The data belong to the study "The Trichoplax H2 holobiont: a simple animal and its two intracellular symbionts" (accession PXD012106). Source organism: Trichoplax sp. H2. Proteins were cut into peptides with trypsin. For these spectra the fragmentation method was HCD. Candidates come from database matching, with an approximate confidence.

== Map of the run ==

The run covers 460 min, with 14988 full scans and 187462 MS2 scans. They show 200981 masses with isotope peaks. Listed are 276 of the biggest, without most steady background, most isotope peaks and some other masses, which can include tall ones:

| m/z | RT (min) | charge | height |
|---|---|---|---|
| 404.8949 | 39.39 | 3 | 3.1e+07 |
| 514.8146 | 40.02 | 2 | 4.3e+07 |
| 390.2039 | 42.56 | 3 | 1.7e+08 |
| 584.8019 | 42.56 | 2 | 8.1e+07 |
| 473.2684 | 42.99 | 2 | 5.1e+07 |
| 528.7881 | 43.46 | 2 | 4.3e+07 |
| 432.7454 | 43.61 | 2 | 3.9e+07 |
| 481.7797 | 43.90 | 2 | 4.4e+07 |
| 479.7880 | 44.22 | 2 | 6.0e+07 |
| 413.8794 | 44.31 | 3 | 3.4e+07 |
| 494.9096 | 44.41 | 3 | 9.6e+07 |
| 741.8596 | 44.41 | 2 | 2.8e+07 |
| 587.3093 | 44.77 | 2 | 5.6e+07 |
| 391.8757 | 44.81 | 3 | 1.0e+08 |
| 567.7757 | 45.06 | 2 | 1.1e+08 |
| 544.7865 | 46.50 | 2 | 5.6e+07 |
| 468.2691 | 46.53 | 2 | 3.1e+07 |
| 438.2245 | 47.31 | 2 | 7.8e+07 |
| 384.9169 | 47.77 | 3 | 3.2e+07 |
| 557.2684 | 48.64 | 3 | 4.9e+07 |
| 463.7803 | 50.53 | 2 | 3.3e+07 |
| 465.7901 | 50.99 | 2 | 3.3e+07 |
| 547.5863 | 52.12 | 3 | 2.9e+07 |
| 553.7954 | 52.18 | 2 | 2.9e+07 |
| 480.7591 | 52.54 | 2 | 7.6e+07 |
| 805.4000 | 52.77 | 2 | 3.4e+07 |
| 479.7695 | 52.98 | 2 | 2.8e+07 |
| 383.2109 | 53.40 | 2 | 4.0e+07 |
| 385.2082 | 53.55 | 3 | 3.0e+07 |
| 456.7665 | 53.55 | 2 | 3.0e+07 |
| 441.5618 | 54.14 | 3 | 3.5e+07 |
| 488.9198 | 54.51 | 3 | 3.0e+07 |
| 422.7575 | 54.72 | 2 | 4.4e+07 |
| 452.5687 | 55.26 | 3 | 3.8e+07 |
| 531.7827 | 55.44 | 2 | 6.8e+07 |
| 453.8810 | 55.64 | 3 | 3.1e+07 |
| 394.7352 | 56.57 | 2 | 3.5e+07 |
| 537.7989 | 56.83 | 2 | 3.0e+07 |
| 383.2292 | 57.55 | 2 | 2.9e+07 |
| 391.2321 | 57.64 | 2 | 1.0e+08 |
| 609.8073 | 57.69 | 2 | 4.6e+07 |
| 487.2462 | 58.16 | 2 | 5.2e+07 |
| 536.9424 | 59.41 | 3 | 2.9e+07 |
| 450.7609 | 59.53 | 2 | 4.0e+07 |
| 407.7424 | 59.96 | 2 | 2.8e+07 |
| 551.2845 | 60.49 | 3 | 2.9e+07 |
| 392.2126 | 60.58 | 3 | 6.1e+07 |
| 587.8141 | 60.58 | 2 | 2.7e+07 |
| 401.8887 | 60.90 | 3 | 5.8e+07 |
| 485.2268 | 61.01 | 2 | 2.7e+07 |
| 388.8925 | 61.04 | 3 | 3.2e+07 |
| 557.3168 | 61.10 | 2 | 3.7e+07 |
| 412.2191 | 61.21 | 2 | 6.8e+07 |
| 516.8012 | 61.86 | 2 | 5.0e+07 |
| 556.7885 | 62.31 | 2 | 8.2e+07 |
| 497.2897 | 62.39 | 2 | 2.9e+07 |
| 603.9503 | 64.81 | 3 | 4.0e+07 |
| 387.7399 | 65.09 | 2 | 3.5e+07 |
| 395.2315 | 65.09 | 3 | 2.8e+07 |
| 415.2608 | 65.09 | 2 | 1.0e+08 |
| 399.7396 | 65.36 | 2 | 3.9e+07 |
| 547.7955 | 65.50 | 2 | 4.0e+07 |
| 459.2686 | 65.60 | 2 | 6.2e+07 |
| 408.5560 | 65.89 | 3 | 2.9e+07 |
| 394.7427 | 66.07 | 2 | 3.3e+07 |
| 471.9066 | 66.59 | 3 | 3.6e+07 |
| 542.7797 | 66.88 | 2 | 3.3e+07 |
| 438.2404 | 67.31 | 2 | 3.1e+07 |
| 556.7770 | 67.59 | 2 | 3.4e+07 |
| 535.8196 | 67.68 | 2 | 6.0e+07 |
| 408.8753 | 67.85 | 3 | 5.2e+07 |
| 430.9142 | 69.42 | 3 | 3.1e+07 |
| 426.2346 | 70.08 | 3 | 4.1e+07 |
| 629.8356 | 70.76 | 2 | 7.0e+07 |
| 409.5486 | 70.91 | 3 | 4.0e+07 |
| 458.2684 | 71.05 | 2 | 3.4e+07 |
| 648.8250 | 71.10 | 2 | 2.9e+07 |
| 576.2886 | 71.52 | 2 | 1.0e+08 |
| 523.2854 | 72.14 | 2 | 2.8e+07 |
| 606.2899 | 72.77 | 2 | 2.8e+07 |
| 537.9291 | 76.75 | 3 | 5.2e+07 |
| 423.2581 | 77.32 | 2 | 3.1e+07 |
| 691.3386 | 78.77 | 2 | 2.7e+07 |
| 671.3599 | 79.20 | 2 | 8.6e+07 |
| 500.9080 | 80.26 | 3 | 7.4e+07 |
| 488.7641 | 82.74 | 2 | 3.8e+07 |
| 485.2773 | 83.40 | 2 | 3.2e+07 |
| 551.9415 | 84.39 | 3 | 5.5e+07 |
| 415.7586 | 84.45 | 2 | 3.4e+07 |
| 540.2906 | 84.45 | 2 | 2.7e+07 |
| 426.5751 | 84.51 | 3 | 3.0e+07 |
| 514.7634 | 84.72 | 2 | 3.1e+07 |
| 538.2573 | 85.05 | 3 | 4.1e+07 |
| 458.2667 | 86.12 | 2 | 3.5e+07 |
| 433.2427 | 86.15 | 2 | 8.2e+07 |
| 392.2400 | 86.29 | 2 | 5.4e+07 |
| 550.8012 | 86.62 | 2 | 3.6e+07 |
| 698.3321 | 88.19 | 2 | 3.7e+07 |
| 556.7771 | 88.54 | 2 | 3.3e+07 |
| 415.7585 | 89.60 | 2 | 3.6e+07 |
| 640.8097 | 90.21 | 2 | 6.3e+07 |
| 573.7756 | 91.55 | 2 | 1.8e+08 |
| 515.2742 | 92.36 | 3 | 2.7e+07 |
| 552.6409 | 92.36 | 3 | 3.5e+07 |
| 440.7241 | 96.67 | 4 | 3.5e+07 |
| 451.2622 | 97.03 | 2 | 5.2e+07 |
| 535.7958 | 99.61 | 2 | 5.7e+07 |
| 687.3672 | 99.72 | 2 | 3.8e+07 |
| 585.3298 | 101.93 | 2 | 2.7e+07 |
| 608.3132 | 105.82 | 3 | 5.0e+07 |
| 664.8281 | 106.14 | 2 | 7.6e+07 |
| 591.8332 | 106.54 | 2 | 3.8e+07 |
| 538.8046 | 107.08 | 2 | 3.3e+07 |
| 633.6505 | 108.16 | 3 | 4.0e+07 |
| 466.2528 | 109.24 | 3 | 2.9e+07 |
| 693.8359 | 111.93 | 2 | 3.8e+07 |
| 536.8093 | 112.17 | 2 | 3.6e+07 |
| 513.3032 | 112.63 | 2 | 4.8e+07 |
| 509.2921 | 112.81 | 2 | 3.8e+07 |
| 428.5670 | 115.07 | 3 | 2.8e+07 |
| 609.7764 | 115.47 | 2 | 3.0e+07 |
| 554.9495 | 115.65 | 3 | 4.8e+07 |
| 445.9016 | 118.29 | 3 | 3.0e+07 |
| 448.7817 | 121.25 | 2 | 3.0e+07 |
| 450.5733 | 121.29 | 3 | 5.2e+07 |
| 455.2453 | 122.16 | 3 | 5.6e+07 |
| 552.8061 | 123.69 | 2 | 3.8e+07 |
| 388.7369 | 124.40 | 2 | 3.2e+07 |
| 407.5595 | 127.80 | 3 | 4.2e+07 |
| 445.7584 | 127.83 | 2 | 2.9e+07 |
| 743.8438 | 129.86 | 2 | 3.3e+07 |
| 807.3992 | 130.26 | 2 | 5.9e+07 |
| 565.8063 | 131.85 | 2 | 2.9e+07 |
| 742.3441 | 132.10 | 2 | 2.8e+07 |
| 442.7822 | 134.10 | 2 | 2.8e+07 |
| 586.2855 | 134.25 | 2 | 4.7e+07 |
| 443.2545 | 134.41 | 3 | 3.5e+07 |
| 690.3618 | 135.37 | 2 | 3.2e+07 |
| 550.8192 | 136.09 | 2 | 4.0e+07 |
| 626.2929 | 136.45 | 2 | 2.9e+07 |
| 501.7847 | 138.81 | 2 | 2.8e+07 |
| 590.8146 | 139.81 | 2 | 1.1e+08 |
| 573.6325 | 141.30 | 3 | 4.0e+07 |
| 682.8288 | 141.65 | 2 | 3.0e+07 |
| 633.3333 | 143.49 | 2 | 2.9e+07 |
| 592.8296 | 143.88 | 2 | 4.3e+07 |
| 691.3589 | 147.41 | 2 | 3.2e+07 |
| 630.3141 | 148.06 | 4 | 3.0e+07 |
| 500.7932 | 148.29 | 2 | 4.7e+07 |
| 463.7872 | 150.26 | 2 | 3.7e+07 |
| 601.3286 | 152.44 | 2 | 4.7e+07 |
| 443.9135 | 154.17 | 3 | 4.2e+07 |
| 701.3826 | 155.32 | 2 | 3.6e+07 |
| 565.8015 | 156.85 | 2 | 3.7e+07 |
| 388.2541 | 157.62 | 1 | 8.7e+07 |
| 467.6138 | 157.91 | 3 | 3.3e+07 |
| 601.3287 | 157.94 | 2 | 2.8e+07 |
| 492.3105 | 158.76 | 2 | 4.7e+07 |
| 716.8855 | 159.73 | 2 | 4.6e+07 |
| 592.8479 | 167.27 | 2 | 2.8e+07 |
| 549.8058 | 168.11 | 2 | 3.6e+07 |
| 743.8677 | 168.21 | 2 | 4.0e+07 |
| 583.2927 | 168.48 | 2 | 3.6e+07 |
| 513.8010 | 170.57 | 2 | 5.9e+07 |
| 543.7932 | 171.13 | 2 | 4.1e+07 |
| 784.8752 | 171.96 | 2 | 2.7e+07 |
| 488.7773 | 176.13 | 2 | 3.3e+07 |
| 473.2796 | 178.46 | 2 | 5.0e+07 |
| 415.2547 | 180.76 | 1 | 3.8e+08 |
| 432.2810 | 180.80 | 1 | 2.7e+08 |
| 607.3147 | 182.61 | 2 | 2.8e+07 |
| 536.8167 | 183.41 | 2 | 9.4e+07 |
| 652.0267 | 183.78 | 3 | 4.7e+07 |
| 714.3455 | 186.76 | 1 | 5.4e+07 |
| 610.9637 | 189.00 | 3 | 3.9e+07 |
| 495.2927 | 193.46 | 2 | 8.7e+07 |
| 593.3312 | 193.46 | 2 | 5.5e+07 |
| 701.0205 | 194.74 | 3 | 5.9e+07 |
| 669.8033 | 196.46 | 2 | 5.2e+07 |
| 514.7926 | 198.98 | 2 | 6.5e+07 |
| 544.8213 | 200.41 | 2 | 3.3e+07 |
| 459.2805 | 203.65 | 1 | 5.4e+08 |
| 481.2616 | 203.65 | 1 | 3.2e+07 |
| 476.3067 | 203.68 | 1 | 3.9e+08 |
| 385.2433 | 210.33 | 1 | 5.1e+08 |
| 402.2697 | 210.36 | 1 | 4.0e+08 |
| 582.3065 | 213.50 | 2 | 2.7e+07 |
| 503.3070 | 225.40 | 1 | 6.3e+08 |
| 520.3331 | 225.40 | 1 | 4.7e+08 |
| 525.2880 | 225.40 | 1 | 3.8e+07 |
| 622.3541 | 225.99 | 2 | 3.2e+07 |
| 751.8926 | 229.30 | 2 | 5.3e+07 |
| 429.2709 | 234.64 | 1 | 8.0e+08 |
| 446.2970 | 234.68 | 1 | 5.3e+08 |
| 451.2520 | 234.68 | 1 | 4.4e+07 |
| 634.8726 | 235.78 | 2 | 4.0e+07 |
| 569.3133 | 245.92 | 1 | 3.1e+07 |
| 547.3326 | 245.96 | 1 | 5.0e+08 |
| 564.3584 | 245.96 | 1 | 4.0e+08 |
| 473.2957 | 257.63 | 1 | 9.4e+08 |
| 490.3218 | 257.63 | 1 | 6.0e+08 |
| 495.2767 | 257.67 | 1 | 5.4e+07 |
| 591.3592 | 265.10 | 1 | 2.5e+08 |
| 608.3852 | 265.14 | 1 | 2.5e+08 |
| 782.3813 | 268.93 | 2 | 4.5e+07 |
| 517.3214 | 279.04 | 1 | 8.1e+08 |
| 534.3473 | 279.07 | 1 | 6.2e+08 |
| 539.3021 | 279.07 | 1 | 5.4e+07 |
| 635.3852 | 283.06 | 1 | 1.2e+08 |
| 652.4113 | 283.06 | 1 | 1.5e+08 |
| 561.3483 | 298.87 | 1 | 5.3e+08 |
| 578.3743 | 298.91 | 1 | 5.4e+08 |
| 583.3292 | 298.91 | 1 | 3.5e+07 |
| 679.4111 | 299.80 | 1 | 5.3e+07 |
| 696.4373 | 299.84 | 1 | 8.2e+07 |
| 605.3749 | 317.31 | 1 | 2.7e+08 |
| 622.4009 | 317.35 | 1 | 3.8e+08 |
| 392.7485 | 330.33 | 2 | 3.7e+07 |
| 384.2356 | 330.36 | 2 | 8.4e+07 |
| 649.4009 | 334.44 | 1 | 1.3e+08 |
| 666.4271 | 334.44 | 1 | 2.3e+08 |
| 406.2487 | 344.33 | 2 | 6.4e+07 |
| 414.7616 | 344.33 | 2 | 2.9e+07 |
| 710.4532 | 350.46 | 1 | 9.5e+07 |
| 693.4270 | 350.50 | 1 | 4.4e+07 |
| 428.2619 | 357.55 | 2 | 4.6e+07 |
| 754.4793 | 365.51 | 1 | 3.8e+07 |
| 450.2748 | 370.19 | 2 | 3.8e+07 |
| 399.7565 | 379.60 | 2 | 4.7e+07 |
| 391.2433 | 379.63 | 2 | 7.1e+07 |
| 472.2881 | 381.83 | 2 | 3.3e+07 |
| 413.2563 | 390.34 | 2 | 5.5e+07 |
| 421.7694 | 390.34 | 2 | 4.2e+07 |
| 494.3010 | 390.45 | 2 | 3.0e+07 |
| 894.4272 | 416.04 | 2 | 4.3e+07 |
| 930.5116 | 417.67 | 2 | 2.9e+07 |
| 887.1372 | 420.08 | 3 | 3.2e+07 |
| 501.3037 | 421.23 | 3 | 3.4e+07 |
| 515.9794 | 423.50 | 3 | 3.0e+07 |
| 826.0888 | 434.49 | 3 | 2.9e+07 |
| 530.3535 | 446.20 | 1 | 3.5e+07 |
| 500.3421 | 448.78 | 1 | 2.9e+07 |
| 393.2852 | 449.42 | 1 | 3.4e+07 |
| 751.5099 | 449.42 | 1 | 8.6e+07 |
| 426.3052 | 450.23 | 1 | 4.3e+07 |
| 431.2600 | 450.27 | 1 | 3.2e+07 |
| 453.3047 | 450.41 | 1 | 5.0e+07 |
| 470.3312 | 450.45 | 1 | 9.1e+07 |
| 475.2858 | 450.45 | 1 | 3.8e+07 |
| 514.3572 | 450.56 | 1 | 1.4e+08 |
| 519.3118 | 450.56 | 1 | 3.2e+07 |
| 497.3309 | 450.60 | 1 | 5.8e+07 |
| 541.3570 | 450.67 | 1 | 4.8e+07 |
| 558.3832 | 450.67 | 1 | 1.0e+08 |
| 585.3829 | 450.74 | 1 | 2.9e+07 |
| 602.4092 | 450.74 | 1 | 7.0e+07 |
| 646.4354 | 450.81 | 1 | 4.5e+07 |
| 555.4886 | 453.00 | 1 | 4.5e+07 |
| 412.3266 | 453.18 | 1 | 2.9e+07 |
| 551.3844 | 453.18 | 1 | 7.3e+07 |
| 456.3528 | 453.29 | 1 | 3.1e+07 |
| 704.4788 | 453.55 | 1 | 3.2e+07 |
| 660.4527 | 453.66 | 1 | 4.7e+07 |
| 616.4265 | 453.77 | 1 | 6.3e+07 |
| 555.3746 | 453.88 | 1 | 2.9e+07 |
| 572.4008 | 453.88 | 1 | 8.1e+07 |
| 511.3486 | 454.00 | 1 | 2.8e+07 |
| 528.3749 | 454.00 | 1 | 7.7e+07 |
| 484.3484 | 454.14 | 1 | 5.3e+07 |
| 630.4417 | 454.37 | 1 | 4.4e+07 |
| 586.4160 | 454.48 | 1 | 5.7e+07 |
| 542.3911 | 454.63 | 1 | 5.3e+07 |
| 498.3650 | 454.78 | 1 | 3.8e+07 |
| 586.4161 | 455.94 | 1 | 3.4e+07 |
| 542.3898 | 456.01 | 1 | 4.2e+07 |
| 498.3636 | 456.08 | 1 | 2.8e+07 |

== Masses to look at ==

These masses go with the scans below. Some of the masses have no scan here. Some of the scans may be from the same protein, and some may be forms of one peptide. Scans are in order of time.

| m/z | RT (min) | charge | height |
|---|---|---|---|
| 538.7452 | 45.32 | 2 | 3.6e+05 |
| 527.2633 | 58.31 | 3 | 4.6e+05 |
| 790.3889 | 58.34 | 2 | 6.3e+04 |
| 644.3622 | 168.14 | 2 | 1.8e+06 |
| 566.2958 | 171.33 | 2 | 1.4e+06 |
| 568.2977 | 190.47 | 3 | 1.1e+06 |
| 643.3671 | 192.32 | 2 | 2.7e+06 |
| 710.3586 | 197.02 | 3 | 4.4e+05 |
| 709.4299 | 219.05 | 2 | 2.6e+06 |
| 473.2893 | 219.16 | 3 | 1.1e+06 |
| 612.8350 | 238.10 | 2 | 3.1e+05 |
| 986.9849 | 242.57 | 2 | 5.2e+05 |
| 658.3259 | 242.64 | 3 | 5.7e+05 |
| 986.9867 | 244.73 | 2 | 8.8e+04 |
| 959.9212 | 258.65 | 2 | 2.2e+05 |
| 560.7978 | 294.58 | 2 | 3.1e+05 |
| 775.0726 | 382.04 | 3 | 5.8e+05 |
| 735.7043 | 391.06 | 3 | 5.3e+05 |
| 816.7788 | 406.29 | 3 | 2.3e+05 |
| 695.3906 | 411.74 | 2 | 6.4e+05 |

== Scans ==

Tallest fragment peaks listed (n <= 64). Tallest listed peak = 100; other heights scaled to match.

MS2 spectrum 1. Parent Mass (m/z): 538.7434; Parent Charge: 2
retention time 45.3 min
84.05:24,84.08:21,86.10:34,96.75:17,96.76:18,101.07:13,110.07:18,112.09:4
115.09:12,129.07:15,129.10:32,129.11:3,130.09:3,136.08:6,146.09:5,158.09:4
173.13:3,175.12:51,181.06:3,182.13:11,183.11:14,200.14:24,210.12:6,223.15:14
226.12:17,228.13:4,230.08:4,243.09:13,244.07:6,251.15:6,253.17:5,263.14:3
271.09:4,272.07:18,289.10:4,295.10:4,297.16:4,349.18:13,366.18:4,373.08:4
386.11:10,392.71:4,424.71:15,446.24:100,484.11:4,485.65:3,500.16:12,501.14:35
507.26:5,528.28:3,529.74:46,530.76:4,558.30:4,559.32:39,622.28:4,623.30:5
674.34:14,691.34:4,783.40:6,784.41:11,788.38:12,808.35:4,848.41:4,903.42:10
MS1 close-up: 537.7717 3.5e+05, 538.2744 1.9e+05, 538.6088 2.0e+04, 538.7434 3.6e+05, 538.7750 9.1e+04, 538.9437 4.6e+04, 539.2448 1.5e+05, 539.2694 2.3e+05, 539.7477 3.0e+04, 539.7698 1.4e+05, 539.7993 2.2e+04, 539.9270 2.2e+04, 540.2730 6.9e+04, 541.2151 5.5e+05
Ion assignments: immonium Q-NH3 (84.05), immonium L/I (86.10), a1 (101.07), immonium R-NH3 (112.09), y1-NH3 (158.09), y1 (175.12), internal ND (230.08), b2-H2O (271.09), b2-NH3 (272.07), b2 (289.10), y3 (349.18), b3-NH3 (386.11), y4 (446.24), b4-H2O (500.16), b4-NH3 (501.14), precursor-H2O++ (529.74), y5 (559.32), y6 (674.34), y7 (788.38)
Likeliest peptide: QC(+57.02)NDLPSSR
Posterior probability: 0.99

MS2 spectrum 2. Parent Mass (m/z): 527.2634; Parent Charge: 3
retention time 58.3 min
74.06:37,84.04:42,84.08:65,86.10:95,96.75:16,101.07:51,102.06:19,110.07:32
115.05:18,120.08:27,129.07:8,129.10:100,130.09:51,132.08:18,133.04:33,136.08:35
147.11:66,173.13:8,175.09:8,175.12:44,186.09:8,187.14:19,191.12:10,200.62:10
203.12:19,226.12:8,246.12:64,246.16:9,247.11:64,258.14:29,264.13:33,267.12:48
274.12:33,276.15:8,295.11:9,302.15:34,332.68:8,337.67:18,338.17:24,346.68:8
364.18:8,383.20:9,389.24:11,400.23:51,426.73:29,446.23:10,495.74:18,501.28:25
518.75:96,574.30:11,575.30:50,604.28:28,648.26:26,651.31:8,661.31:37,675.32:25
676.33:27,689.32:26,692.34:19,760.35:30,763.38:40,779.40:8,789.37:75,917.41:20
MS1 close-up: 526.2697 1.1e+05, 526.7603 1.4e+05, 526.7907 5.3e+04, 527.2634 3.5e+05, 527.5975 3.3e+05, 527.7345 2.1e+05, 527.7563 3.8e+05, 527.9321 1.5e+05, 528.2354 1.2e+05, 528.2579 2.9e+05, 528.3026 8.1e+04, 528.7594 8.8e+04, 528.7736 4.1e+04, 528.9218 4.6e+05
Ion assignments: immonium T (74.06), immonium Q-NH3 (84.04), immonium L/I (86.10), a1 (101.07), immonium H (110.07), immonium C(cam) (133.04), y1 (175.12), b2 (186.09), y3++ (200.62), b6-H2O++ (302.15), b7-H2O++ (337.67), b7++ (346.68), y3-NH3 (383.20), y3 (400.23), y4 (501.28), b6-NH3 (604.28), y5 (661.31), b7-NH3 (675.32), b7 (692.34), y7 (789.37)
Likeliest peptide: QGAHINAVGAC(+57.02)TPQR
Posterior probability: 0.99

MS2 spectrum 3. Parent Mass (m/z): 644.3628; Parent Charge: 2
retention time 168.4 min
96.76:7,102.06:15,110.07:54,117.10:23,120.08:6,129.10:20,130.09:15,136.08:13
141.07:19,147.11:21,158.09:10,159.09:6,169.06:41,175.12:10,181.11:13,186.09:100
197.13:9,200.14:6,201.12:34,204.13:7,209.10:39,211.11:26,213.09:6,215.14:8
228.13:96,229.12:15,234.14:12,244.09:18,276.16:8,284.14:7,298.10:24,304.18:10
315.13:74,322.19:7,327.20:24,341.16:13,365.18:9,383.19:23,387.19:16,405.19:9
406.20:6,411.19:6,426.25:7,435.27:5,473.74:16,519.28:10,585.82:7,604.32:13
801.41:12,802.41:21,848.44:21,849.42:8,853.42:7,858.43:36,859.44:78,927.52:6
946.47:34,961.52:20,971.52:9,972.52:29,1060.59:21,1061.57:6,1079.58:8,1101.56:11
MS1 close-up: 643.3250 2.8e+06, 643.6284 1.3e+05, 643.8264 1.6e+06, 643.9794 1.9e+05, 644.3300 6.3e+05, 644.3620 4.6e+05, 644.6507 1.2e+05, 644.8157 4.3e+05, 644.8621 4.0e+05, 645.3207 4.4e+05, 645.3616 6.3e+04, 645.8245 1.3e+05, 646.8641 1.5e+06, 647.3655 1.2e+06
Ion assignments: immonium E (102.06), y1-H2O (129.10), y1-NH3 (130.09), y1 (147.11), a2 (200.14), y2 (204.13), b2-NH3 (211.11), b2 (228.13), b3 (327.20), y11-H2O++ (585.82), y8 (848.44), y9 (961.52), y10 (1060.59)
Likeliest peptide: VQVISDVETIGK
Posterior probability: 0.99
Likely also present: ANEIGPWIEEK (2+, m/z 643.32): b2 (186.09), y2 (276.16), b3 (315.13), y3 (405.19), y6 (801.41), y7 (858.43), y8 (971.52)

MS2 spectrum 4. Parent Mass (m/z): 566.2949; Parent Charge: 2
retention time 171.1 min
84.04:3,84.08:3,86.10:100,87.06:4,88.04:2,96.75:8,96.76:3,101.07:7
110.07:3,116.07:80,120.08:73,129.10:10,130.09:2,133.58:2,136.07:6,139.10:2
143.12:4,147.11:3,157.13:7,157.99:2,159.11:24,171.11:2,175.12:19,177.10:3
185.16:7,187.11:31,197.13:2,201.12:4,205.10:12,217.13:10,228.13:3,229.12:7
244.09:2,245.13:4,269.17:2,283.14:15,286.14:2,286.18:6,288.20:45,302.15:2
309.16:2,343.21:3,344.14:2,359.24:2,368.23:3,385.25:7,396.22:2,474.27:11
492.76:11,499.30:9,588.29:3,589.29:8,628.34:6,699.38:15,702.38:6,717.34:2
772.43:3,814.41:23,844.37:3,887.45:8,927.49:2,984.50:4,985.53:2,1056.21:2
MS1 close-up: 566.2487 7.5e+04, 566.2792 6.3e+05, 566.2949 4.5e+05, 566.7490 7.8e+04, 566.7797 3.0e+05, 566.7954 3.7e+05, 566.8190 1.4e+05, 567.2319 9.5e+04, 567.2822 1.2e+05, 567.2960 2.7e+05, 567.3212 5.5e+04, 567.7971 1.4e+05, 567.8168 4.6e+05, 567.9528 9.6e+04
Ion assignments: immonium E-H2O (84.04), immonium L/I (86.10), immonium N (87.06), immonium D (88.04), immonium F (120.08), internal GI-CO (143.12), internal GI (171.11), y1 (175.12), a2 (177.10), internal ID-CO (201.12), b2 (205.10), internal ID (229.12), internal EN (244.09), internal GID (286.14), y2 (288.20), y3-NH3 (368.23), y3 (385.25), y9++ (492.76), y4 (499.30), y5 (628.34), y6 (699.38), y7 (814.41), b8 (844.37), y8 (927.49), y9 (984.50)
Likeliest peptide: FGIDAENPIR
Posterior probability: 0.99

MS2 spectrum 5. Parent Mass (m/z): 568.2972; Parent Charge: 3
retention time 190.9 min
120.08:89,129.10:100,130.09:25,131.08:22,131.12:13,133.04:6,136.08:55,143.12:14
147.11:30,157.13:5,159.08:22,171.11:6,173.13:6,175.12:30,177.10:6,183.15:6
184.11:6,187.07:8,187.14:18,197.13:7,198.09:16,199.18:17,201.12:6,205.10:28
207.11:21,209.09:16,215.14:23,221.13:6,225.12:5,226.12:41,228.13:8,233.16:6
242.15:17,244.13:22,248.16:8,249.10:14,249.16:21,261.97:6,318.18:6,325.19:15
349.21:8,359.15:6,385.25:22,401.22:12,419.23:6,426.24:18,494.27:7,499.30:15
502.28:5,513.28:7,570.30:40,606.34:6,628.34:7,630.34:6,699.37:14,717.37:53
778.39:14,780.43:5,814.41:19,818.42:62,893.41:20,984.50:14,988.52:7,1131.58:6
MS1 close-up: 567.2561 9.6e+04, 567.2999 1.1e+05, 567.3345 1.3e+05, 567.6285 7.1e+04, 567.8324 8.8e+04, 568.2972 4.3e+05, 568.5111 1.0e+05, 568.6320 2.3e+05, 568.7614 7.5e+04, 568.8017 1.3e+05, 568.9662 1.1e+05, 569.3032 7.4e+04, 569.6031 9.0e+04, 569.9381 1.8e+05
Against scan 4, the neutral mass is about 571.29 Da heavier. Recurring here: scan 4's y1, y3, y4, y5, y6, y7 and y9.
Ion assignments: immonium F (120.08), a2 (131.08), b2 (159.08), y1 (175.12), b3-H2O (198.09), internal FGI (318.18), internal NPI (325.19), y3 (385.25), y4 (499.30), y5 (628.34), y11++ (630.34), y6 (699.37), y7 (814.41), y9 (984.50), y10 (1131.58)
Likeliest peptide: ASGLDKFGIDAENPIR
Posterior probability: 0.99

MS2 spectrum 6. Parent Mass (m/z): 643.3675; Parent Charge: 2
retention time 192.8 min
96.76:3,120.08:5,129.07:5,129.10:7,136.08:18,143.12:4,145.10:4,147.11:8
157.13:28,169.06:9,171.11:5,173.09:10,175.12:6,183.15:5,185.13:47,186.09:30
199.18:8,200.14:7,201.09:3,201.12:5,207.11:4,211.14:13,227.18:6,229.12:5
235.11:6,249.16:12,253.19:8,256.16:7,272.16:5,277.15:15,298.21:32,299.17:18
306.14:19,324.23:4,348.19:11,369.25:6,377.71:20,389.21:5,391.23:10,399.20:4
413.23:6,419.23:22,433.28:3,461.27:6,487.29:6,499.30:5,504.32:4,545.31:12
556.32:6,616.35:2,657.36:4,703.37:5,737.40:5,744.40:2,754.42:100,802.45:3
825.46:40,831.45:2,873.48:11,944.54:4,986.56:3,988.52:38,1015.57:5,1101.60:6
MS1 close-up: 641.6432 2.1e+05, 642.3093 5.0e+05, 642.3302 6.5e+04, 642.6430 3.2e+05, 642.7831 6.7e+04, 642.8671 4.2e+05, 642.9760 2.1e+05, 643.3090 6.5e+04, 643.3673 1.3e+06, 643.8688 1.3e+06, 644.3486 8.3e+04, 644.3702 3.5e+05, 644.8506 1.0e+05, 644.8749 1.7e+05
Ion assignments: immonium Y (136.08), a2 (157.13), y1 (175.12), internal PL-CO (183.15), b2 (185.13), internal LI-CO (199.18), internal YA-CO (207.11), internal PL (211.14), internal LI (227.18), internal YA (235.11), internal IY-CO (249.16), internal IY (277.15), b3 (298.21), internal IYA (348.19), y7++ (377.71), y8++ (413.23), a4 (433.28), b4 (461.27), y4 (499.30), y5 (556.32), y7-NH3 (737.40), y7 (754.42), y8 (825.46), y9 (988.52), y10 (1101.60)
Likeliest peptide: ALIYAPTGPLNR
Posterior probability: 0.99

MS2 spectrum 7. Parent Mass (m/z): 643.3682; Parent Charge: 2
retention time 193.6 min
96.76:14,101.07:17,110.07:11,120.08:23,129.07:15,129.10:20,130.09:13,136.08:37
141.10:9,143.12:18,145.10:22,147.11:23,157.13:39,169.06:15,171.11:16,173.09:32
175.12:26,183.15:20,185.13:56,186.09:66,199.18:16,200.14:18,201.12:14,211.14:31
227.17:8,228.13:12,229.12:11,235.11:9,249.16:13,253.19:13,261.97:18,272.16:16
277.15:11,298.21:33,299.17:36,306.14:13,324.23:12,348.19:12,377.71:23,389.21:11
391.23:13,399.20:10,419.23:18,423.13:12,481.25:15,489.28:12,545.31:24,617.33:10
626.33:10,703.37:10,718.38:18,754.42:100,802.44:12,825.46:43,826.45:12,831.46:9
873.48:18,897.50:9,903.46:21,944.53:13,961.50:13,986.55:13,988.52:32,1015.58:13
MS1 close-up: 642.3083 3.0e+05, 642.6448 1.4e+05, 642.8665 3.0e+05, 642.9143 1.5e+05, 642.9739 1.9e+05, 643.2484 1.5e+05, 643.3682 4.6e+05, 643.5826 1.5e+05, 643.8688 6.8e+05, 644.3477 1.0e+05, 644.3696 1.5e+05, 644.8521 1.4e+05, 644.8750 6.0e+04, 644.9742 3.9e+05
The same precursor as scan 6. The peaks in common include scan 6's b2, b3, y1, y7, y7++, y8 and y9.
Ion assignments: immonium Y (136.08), a2 (157.13), y1 (175.12), b2 (185.13), b3 (298.21), internal IYA (348.19), y7++ (377.71), y7 (754.42), y8 (825.46), y9 (988.52)
Likeliest peptide: ALIYAPTGPLNR
Posterior probability: 0.90

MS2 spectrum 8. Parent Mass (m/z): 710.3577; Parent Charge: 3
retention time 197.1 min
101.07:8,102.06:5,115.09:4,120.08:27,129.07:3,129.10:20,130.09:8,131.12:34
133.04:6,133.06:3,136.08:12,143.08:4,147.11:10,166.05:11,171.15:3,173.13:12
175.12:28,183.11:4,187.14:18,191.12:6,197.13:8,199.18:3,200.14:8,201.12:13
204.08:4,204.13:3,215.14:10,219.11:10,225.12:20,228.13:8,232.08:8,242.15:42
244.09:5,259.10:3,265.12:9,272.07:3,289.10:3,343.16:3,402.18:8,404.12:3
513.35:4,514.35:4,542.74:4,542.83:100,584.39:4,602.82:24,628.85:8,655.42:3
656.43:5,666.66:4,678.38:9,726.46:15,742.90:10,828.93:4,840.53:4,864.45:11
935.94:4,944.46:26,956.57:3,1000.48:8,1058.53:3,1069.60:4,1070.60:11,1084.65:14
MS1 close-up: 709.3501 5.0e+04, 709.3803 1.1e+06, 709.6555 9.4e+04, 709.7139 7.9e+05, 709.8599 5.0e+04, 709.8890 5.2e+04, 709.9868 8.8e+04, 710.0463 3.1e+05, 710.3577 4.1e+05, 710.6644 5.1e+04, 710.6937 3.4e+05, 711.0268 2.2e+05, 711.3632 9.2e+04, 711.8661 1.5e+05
Ion assignments: immonium Q (101.07), immonium E (102.06), internal AG (129.07), immonium C(cam) (133.04), y1 (175.12), internal TL-CO (187.14), internal TL-H2O (197.13), internal C(+57.02)A-CO (204.08), internal TL (215.14), b2-NH3 (225.12), internal C(+57.02)A (232.08), b2 (242.15), internal AGD (244.09), internal QC(+57.02) (289.10), b3 (402.18), internal C(+57.02)AGD (404.12), y9++ (542.83), y11++ (628.85), y12++ (678.38), y13++ (742.90), y15++ (828.93), y16++ (864.45), y17-NH3++ (935.94), y17++ (944.46), y9 (1084.65)
Likeliest peptide: LQC(+57.02)AGDEVGDPLEISTLRR
Posterior probability: 0.90
Likely also present: LSDQSGNIEINDIAAAPLKR (3+, m/z 709.05): b2 (201.12), y4 (513.35), y5 (584.39), y6 (655.42), y7 (726.46)

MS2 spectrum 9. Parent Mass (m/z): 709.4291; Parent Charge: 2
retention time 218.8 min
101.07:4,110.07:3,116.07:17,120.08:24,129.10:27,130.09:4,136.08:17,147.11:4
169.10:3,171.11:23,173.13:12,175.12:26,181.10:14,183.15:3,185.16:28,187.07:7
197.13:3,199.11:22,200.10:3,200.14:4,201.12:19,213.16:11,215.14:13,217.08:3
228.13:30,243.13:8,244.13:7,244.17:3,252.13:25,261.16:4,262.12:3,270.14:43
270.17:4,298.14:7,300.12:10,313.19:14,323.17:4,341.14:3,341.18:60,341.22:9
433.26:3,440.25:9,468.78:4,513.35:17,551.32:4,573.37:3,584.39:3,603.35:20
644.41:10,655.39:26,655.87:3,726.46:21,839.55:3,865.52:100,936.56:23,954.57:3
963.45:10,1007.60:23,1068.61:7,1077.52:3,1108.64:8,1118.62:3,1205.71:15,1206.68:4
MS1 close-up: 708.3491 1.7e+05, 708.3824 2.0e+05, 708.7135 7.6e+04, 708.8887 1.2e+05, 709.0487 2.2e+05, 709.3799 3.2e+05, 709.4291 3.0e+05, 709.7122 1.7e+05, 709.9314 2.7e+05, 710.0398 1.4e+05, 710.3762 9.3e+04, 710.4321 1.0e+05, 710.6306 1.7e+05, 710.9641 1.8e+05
Ion assignments: immonium Q (101.07), y1 (175.12), a2 (185.16), b2 (213.16), internal TAA (244.13), internal PTA-H2O (252.13), internal PTA (270.14), internal LAQ (313.19), internal PTAA (341.18), y8++ (433.26), y9++ (468.78), internal PTAAPL (551.32), y12++ (603.35), y6 (655.39), y8 (865.52), y9 (936.56), y10 (1007.60), y11 (1108.64), y12 (1205.71)
Likeliest peptide: VIPTAAPLPALAQR
Posterior probability: 0.99

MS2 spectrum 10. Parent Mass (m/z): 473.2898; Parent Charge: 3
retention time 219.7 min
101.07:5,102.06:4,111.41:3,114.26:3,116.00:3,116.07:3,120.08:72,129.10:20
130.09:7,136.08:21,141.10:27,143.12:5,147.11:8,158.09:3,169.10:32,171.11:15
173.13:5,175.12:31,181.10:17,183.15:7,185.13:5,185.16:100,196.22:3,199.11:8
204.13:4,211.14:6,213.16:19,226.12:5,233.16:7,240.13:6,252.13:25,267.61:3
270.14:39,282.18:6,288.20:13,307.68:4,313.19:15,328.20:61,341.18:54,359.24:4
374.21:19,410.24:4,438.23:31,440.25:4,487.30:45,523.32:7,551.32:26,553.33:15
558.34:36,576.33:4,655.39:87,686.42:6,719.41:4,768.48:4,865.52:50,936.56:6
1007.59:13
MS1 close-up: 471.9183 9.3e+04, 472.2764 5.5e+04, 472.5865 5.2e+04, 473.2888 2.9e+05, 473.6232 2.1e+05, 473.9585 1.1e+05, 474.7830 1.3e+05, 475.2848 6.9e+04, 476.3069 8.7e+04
Same neutral mass as scan 9, in a different charge state. Recurring here: that scan's b2, y1, y6, y8, y9 and y10.
Ion assignments: immonium Q (101.07), internal AP-CO (141.10), y1-NH3 (158.09), internal AP (169.10), internal PT-CO (171.11), y1 (175.12), internal PT-H2O (181.10), internal IP-CO (183.15), internal AL (185.13), a2 (185.16), internal PT (199.11), internal IP (211.14), b2 (213.16), internal AAP (240.13), internal PTA-H2O (252.13), internal PTA (270.14), internal APL (282.18), internal LAQ (313.19), y6++ (328.20), internal PTAA (341.18), y3 (374.21), internal PTAAP (438.23), y4 (487.30), internal PTAAPL (551.32), b6 (553.33), y5 (558.34), y6 (655.39), y7 (768.48), y8 (865.52), y9 (936.56), y10 (1007.59)
Likeliest peptide: VIPTAAPLPALAQR
Posterior probability: 0.99

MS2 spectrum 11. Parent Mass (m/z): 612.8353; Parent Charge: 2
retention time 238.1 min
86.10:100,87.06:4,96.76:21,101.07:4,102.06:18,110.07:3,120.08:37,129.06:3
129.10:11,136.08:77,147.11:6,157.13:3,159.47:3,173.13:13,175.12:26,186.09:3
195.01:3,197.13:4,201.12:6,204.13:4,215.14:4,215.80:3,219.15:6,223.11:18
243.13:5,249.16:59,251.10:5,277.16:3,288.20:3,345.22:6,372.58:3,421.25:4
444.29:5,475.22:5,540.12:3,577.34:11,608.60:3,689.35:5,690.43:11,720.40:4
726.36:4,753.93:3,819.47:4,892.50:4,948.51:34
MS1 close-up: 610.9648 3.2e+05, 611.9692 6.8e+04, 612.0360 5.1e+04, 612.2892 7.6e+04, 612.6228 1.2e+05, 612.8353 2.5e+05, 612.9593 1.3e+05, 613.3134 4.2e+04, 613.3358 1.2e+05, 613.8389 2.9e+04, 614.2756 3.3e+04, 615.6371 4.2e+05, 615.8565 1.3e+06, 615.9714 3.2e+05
Ion assignments: immonium L/I (86.10), immonium E (102.06), immonium F (120.08), immonium Y (136.08), y1 (175.12), internal IE-CO (215.14), internal IE (243.13), a2 (249.16), b2 (277.16), y3 (421.25), y5 (577.34), y6 (690.43), y7 (819.47), y8 (948.51)
Likeliest peptide: YIEELGVFVR
Posterior probability: 0.99

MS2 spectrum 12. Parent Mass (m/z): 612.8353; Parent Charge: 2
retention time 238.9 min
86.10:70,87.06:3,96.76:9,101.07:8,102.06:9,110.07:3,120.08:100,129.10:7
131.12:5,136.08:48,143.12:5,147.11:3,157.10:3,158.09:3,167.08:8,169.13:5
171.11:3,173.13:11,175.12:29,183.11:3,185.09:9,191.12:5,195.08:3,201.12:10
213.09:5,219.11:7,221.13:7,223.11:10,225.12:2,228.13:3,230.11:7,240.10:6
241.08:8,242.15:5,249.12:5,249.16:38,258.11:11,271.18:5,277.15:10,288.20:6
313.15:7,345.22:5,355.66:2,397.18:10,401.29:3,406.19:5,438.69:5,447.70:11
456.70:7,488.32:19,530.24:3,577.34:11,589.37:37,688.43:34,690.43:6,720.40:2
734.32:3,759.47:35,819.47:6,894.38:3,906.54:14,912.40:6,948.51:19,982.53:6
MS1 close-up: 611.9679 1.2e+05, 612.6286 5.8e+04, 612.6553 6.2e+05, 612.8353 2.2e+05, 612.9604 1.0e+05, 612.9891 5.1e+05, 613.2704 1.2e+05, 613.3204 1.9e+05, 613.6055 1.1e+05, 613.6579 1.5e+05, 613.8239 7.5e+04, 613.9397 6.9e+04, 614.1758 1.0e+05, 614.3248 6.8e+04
Same precursor as scan 11. Shared peaks include scan 11's b2, y1, y5, y6, y7 and y8.
Ion assignments: immonium L/I (86.10), immonium E (102.06), immonium F (120.08), internal GV-CO (129.10), immonium Y (136.08), internal LG-CO (143.12), internal GV (157.10), y1-NH3 (158.09), internal LG (171.11), y1 (175.12), a2 (249.16), b2 (277.15), y5 (577.34), y6 (690.43), y7 (819.47), y8 (948.51)
Likeliest peptide: YIEELGVFVR
Posterior probability: 0.99

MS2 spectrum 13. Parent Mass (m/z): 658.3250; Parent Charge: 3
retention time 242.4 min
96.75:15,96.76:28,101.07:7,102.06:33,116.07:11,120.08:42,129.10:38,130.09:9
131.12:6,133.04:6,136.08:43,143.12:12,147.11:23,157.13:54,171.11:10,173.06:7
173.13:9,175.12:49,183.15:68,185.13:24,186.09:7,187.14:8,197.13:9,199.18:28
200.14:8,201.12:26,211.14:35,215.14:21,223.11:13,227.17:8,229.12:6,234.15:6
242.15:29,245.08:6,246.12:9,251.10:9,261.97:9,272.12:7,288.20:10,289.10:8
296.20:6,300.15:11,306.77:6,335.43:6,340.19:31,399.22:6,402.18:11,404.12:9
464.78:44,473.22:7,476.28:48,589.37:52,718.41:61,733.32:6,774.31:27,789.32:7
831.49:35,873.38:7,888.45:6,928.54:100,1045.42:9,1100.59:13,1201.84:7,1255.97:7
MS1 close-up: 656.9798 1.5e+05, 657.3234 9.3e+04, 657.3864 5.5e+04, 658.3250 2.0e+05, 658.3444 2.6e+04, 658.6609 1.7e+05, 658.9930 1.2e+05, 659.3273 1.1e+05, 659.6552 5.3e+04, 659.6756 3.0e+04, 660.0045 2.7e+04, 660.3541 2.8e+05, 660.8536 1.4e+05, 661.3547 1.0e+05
Compared with scan 8, this peptide measures about 156.10 Da lighter. Recurring here: scan 8's b2, b3 and y1. Shifted by that mass, divided by the ion's charge: scan 8's y9 to 928.54 (y8 here), y9++ to 464.78 (y8++ here).
Ion assignments: immonium Q (101.07), immonium E (102.06), immonium C(cam) (133.04), y1 (175.12), b2 (242.15), internal VGD (272.12), y2 (288.20), internal C(+57.02)AG (289.10), internal PLE (340.19), b3 (402.18), internal C(+57.02)AGD (404.12), y8++ (464.78), b4 (473.22), y4 (476.28), y5 (589.37), y6 (718.41), b7 (774.31), y7 (831.49), b8 (873.38), y8 (928.54), b10 (1045.42), y10 (1100.59)
Likeliest peptide: LQC(+57.02)AGDEVGDPLEISTLR
Posterior probability: 0.99

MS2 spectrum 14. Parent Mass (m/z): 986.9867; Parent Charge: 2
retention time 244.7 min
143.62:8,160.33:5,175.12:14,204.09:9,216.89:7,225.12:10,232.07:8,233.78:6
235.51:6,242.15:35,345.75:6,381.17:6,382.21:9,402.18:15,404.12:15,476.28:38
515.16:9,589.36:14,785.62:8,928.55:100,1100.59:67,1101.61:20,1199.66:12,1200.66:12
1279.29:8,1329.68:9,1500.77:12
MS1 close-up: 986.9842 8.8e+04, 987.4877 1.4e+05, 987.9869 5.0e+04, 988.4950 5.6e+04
The same neutral mass as scan 13, at another charge, but 2 min later. The peaks in common include that scan's b2, b3, y1, y4, y5, y8 and y10.
Ion assignments: y1 (175.12), b2-NH3 (225.12), internal C(+57.02)A (232.07), b2 (242.15), b3 (402.18), internal C(+57.02)AGD (404.12), y4 (476.28), y5 (589.36), y8 (928.55), y10 (1100.59), y11 (1199.66), y11 isotope (1200.66)
Likeliest peptide: LQC(+57.02)AGDEVGDPLEISTLR
Posterior probability: 0.99

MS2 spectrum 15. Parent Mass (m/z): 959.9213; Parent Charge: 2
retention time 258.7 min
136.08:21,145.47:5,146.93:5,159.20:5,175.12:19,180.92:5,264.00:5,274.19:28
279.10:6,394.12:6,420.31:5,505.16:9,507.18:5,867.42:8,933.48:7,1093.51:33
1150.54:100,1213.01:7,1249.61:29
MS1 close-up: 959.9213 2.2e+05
Ion assignments: immonium Y (136.08), y1 (175.12), y2 (274.19), internal DY (279.10), internal DYD (394.12), b4-H2O (505.16), y7 (867.42), y9 (1093.51), y10 (1150.54), y11 (1249.61)
Likeliest peptide: EDYDFVGPESVYEDVR
Posterior probability: 0.90

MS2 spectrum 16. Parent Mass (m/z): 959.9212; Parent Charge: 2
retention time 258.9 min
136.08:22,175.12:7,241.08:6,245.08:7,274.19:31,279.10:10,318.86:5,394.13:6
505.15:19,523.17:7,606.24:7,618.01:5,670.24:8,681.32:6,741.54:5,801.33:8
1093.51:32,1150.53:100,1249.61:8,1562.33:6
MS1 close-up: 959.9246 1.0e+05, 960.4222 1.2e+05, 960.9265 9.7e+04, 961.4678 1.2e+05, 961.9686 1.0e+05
Same precursor as scan 15 and at about the same time. Recurring here: scan 15's y1, y2, y9, y10 and y11.
Ion assignments: immonium Y (136.08), y1 (175.12), b2 (245.08), y2 (274.19), internal DY (279.10), internal DYD (394.13), b4-H2O (505.15), b4 (523.17), b5 (670.24), y5 (681.32), y9 (1093.51), y10 (1150.53), y11 (1249.61)
Likeliest peptide: EDYDFVGPESVYEDVR
Posterior probability: 0.99

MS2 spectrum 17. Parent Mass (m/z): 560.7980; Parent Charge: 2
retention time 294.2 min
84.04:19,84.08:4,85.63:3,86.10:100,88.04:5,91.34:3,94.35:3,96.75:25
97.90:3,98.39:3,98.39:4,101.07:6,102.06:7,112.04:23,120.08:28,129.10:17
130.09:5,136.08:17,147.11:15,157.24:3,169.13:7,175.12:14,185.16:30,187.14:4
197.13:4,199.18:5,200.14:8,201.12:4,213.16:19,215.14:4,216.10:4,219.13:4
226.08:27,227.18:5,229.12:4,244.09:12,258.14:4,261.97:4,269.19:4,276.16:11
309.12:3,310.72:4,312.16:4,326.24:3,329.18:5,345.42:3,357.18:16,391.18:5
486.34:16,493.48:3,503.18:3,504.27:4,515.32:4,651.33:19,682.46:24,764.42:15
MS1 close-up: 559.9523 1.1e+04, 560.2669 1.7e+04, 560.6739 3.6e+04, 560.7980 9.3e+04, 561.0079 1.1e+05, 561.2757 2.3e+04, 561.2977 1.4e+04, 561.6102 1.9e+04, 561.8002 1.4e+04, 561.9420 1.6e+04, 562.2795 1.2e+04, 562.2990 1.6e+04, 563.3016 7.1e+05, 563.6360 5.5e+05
Ion assignments: immonium E-H2O (84.04), immonium K-NH3 (84.08), immonium L/I (86.10), immonium D (88.04), a1 (102.06), immonium F (120.08), y1-H2O (129.10), y1-NH3 (130.09), y1 (147.11), internal LL-CO (199.18), internal ID-CO (201.12), a2 (216.10), b2-H2O (226.08), internal LL (227.18), internal ID (229.12), b2 (244.09), y2-H2O (258.14), y2 (276.16), a3 (329.18), b3 (357.18), y3 (391.18), y4 (504.27), y5 (651.33), y6 (764.42)
Likeliest peptide: (+42.01)-SNLLFIDEK
Posterior probability: 0.99

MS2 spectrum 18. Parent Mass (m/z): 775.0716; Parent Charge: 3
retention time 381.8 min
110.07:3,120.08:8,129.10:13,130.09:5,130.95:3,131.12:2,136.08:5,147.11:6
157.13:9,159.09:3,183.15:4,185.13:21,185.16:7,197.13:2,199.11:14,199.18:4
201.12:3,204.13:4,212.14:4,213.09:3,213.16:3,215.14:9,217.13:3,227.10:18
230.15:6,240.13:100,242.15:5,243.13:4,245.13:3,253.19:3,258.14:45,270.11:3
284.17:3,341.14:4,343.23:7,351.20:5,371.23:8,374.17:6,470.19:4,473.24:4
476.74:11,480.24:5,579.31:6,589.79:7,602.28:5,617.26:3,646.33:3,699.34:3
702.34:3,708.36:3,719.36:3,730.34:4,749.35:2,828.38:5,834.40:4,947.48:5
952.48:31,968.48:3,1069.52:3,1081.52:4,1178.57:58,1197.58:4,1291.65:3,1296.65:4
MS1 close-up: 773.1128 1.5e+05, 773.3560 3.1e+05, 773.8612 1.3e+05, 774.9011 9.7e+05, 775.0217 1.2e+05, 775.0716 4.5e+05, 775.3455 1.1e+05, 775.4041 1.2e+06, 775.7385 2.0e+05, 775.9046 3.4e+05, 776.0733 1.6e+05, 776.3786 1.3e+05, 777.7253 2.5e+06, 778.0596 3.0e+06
Ion assignments: y1-H2O (129.10), y1-NH3 (130.09), immonium Y (136.08), y1 (147.11), a2 (185.16), y2 (204.13), b2 (213.16), b8 (952.48), b9 (1081.52)
Likeliest peptide: IVYLEYNGEGTPDETLLLVGK
Posterior probability: 0.90
Likely also present: GSILPEPFEVEFGK (2+, m/z 774.90): b3 (258.14), y3 (351.20), b4 (371.23), y4 (480.24), y5 (579.31), y6 (708.36), y10 (1178.57)

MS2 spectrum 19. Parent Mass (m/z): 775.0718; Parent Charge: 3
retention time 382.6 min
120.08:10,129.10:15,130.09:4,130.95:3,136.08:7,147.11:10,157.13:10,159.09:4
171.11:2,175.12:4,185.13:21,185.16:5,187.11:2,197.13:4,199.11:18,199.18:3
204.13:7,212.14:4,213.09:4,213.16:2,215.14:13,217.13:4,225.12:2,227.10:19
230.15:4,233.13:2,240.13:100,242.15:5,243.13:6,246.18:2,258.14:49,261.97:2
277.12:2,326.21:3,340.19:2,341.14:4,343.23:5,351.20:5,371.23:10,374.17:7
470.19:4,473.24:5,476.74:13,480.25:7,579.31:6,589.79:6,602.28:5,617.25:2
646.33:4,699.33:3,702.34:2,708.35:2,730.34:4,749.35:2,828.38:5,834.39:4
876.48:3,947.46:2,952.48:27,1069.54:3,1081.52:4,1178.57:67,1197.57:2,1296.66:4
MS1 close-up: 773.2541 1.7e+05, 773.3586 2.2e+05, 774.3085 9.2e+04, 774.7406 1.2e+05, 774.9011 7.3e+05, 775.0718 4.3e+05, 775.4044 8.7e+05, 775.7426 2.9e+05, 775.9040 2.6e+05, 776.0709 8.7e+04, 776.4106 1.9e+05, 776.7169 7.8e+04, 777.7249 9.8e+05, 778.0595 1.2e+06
The same precursor as scan 18. Shared peaks include scan 18's b2, b8, b9, y1 and y2.
Ion assignments: y1-H2O (129.10), y1-NH3 (130.09), immonium Y (136.08), y1 (147.11), a2 (185.16), y2-NH3 (187.11), y2 (204.13), b2 (213.16), b8 (952.48), b9 (1081.52)
Likeliest peptide: IVYLEYNGEGTPDETLLLVGK
Posterior probability: 0.90
Likely also present: GSILPEPFEVEFGK (2+, m/z 774.90): b3 (258.14), y3 (351.20), b4 (371.23), y4 (480.25), y5 (579.31), y6 (708.35), y10 (1178.57)

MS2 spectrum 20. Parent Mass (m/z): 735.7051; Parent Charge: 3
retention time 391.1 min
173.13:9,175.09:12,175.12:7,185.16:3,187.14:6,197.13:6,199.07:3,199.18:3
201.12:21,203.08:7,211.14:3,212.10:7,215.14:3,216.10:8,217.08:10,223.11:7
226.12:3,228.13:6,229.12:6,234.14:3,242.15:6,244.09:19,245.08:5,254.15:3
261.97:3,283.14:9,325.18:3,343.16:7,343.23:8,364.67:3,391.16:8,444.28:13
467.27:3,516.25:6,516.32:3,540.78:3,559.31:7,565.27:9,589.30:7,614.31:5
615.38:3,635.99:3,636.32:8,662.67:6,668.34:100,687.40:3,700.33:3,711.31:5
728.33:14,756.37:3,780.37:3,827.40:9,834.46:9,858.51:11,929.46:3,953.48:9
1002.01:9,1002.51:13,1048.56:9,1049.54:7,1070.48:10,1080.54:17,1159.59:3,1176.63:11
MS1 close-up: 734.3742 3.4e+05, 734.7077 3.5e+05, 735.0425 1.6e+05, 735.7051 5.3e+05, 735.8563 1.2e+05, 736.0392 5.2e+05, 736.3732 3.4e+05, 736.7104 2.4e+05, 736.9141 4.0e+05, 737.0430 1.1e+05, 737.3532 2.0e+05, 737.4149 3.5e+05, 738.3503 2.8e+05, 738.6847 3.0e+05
Ion assignments: a2 (175.09), b2 (203.08), y3 (343.23), y4 (444.28), y8++ (467.27), y5 (559.31), y17+++ (635.99), y18+++ (668.34), y6 (687.40), y7 (834.46), y17++ (953.48), y18++ (1002.01), y18++ isotope (1002.51), y9 (1048.56), y10-NH3 (1159.59), y10 (1176.63)
Likeliest peptide: MAPPNAANYVQDVFKDTPVK
Posterior probability: 0.99

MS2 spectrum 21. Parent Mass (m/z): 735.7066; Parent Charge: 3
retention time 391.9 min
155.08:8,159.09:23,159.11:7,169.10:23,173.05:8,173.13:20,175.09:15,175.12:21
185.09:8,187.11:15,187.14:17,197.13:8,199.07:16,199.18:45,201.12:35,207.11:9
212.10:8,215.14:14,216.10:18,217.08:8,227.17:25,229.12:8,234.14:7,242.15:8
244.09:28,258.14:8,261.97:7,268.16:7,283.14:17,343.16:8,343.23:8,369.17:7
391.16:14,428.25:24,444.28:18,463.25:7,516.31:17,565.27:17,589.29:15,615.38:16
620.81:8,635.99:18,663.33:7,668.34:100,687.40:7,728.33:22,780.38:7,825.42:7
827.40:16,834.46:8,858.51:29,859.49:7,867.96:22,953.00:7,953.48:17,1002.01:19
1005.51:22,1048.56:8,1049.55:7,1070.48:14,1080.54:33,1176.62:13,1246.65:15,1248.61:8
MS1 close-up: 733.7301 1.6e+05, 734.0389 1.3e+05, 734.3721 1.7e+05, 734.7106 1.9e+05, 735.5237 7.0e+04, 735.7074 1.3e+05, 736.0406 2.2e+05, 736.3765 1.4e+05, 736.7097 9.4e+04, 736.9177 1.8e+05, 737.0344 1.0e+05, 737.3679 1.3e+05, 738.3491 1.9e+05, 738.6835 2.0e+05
The same precursor as scan 20. The peaks in common include that scan's y6, y7, y9, y10, y17++, y17+++, y18++ and y18+++.
Ion assignments: a2 (175.09), y3 (343.23), y4 (444.28), y17+++ (635.99), y18+++ (668.34), y6 (687.40), y7 (834.46), y17++ (953.48), y18++ (1002.01), y9 (1048.56), y10 (1176.62)
Likeliest peptide: MAPPNAANYVQDVFKDTPVK
Posterior probability: 0.90

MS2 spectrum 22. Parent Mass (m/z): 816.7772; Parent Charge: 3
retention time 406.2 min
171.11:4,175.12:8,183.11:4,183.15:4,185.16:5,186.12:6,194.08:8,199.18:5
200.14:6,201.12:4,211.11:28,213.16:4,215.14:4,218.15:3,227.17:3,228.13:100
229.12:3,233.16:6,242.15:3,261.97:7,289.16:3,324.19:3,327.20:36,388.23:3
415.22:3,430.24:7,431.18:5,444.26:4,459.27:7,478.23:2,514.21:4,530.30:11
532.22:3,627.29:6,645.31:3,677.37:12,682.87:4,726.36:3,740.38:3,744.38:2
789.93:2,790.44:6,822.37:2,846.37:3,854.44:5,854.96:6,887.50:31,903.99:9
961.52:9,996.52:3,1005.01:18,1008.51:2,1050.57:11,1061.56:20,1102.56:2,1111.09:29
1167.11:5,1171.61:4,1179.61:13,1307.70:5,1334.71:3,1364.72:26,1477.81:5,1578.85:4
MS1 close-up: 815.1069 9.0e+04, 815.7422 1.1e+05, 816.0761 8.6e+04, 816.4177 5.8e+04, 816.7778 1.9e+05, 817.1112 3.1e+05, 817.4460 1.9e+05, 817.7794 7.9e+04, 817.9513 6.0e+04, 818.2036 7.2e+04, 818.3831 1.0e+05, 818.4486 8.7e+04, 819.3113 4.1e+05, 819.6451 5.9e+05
Against scan 3, the neutral mass is about 1160.60 Da heavier. Recurring here: that scan's b2 and b3. Moved by the same mass: that scan's y1 to 1307.70 (y11 here), y2 to 1364.72 (y12 here).
Ion assignments: internal IG (171.11), y1 (175.12), internal IS-H2O (183.11), internal VI-CO (185.16), internal GK (186.12), a2 (200.14), internal IS (201.12), b2-NH3 (211.11), internal VI (213.16), internal TI (215.14), b2 (228.13), internal VE (229.12), internal AAV (242.15), y2 (289.16), b3 (327.20), y3 (388.23), internal VISD (415.22), internal SDVE (431.18), y8++ (444.26), y4 (459.27), internal GKEY (478.23), y5 (530.30), y6 (677.37), y12++ (682.87), y14++ (789.93), y15++ (854.44), y8 (887.50), y16++ (903.99), y18++ (1005.01), y9 (1050.57), y19++ (1061.56), y20++ (1111.09), y10 (1179.61), y11 (1307.70), y12 (1364.72), y13 (1477.81), y14 (1578.85)
Likeliest peptide: VQVISDVETIGKEYPLFAAVNR
Posterior probability: 0.99

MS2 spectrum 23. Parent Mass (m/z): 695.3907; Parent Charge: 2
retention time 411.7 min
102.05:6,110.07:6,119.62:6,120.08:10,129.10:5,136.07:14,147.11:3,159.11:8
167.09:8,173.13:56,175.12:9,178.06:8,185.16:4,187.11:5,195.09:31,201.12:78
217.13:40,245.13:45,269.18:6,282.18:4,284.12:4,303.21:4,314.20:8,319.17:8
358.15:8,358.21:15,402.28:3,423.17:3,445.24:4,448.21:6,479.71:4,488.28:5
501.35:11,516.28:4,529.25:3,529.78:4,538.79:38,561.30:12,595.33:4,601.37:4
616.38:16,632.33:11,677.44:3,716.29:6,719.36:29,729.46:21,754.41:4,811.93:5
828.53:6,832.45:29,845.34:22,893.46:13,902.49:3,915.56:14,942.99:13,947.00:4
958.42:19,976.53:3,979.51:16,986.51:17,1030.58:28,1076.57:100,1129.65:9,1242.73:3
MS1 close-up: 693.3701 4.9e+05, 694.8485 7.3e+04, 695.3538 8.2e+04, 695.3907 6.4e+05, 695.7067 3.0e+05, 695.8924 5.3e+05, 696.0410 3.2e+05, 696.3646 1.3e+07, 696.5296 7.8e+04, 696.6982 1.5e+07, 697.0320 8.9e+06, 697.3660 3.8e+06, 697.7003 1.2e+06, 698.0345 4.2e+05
Ion assignments: immonium E (102.05), immonium F (120.08), a2 (173.13), y1 (175.12), b2 (201.12), internal PF-CO (217.13), internal PF (245.13), b3 (314.20), y3 (319.17), internal IPF (358.21), internal PFLS (445.24), y4 (448.21), internal PFLSA (516.28), y10-H2O++ (529.78), y10++ (538.79), y5 (561.30), y11++ (595.33), y6 (632.33), y7 (719.36), y8 (832.45), y9 (979.51), y10 (1076.57)
Likeliest peptide: SLIPFLSAIESGR
Posterior probability: 0.99
Likely also present: GHYTEGAELVDSVLDVVRK (3+, m/z 696.36): y1 (147.11), b2 (195.09), y2 (303.21), b3 (358.15), y3 (402.28), y4 (501.35), y5 (616.38), b7 (716.29), y6 (729.46), y7 (828.53), b8 (845.34), y8 (915.56), b9 (958.42), y9 (1030.58), y10 (1129.65), y11 (1242.73)

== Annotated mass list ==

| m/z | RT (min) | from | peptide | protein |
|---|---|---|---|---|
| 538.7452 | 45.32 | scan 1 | QC(+57.02)NDLPSSR | Cytosol aminopeptidase domain-containing protein (B3S3I0) |
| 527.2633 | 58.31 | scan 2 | QGAHINAVGAC(+57.02)TPQR | Ketimine reductase mu-crystallin (B3RRE4) |
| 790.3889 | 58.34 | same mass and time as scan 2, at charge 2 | QGAHINAVGAC(+57.02)TPQR | Ketimine reductase mu-crystallin (B3RRE4) |
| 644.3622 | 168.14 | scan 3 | VQVISDVETIGK | Cytosol aminopeptidase domain-containing protein (B3S3I0) |
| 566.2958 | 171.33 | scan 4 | FGIDAENPIR | Cytosol aminopeptidase domain-containing protein (B3S3I0) |
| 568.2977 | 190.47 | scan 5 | ASGLDKFGIDAENPIR | Cytosol aminopeptidase domain-containing protein (B3S3I0) |
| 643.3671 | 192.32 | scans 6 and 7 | ALIYAPTGPLNR | Cytosol aminopeptidase domain-containing protein (B3S3I0) |
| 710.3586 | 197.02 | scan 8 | LQC(+57.02)AGDEVGDPLEISTLRR | Cytosol aminopeptidase domain-containing protein (B3S3I0) |
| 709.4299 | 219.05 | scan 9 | VIPTAAPLPALAQR | Cytosol aminopeptidase domain-containing protein (B3S3I0) |
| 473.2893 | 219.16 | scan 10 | VIPTAAPLPALAQR | Cytosol aminopeptidase domain-containing protein (B3S3I0) |
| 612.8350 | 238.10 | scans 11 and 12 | YIEELGVFVR | Cytosol aminopeptidase domain-containing protein (B3S3I0) |
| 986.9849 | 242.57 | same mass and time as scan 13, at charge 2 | LQC(+57.02)AGDEVGDPLEISTLR | Cytosol aminopeptidase domain-containing protein (B3S3I0) |
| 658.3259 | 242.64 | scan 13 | LQC(+57.02)AGDEVGDPLEISTLR | Cytosol aminopeptidase domain-containing protein (B3S3I0) |
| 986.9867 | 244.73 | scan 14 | LQC(+57.02)AGDEVGDPLEISTLR | Cytosol aminopeptidase domain-containing protein (B3S3I0) |
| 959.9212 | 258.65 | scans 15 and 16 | EDYDFVGPESVYEDVR | Cytosol aminopeptidase domain-containing protein (B3S3I0) |
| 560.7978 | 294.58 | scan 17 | (+42.01)-SNLLFIDEK | Ketimine reductase mu-crystallin (B3RRE4) |
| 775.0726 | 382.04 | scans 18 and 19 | IVYLEYNGEGTPDETLLLVGK | Cytosol aminopeptidase domain-containing protein (B3S3I0) |
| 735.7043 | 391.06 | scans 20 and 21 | MAPPNAANYVQDVFKDTPVK | Cytosol aminopeptidase domain-containing protein (B3S3I0) |
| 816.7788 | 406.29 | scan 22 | VQVISDVETIGKEYPLFAAVNR | Cytosol aminopeptidase domain-containing protein (B3S3I0) |
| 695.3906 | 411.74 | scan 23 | SLIPFLSAIESGR | Cytosol aminopeptidase domain-containing protein (B3S3I0) |

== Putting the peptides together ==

- Scans 1, 3, 4, 5, 6, 7, 8, 9, 10, 11, 12, 13, 14, 15, 16, 18, 19, 20, 21, 22 and 23: 14 peptides of Cytosol aminopeptidase domain-containing protein (TRIADDRAFT_64124, B3S3I0, Trichoplax adhaerens). These scans cover residues 70-81, 147-156, 162-174, 188-229, 241-261, 378-421, 436-451 and 467-480 of its 486 residues.
- Scans 2 and 17: 2 peptides of Ketimine reductase mu-crystallin (TRIADDRAFT_22495, B3RRE4, Trichoplax adhaerens). These scans cover residues 2-10 and 215-229 of its 314 residues.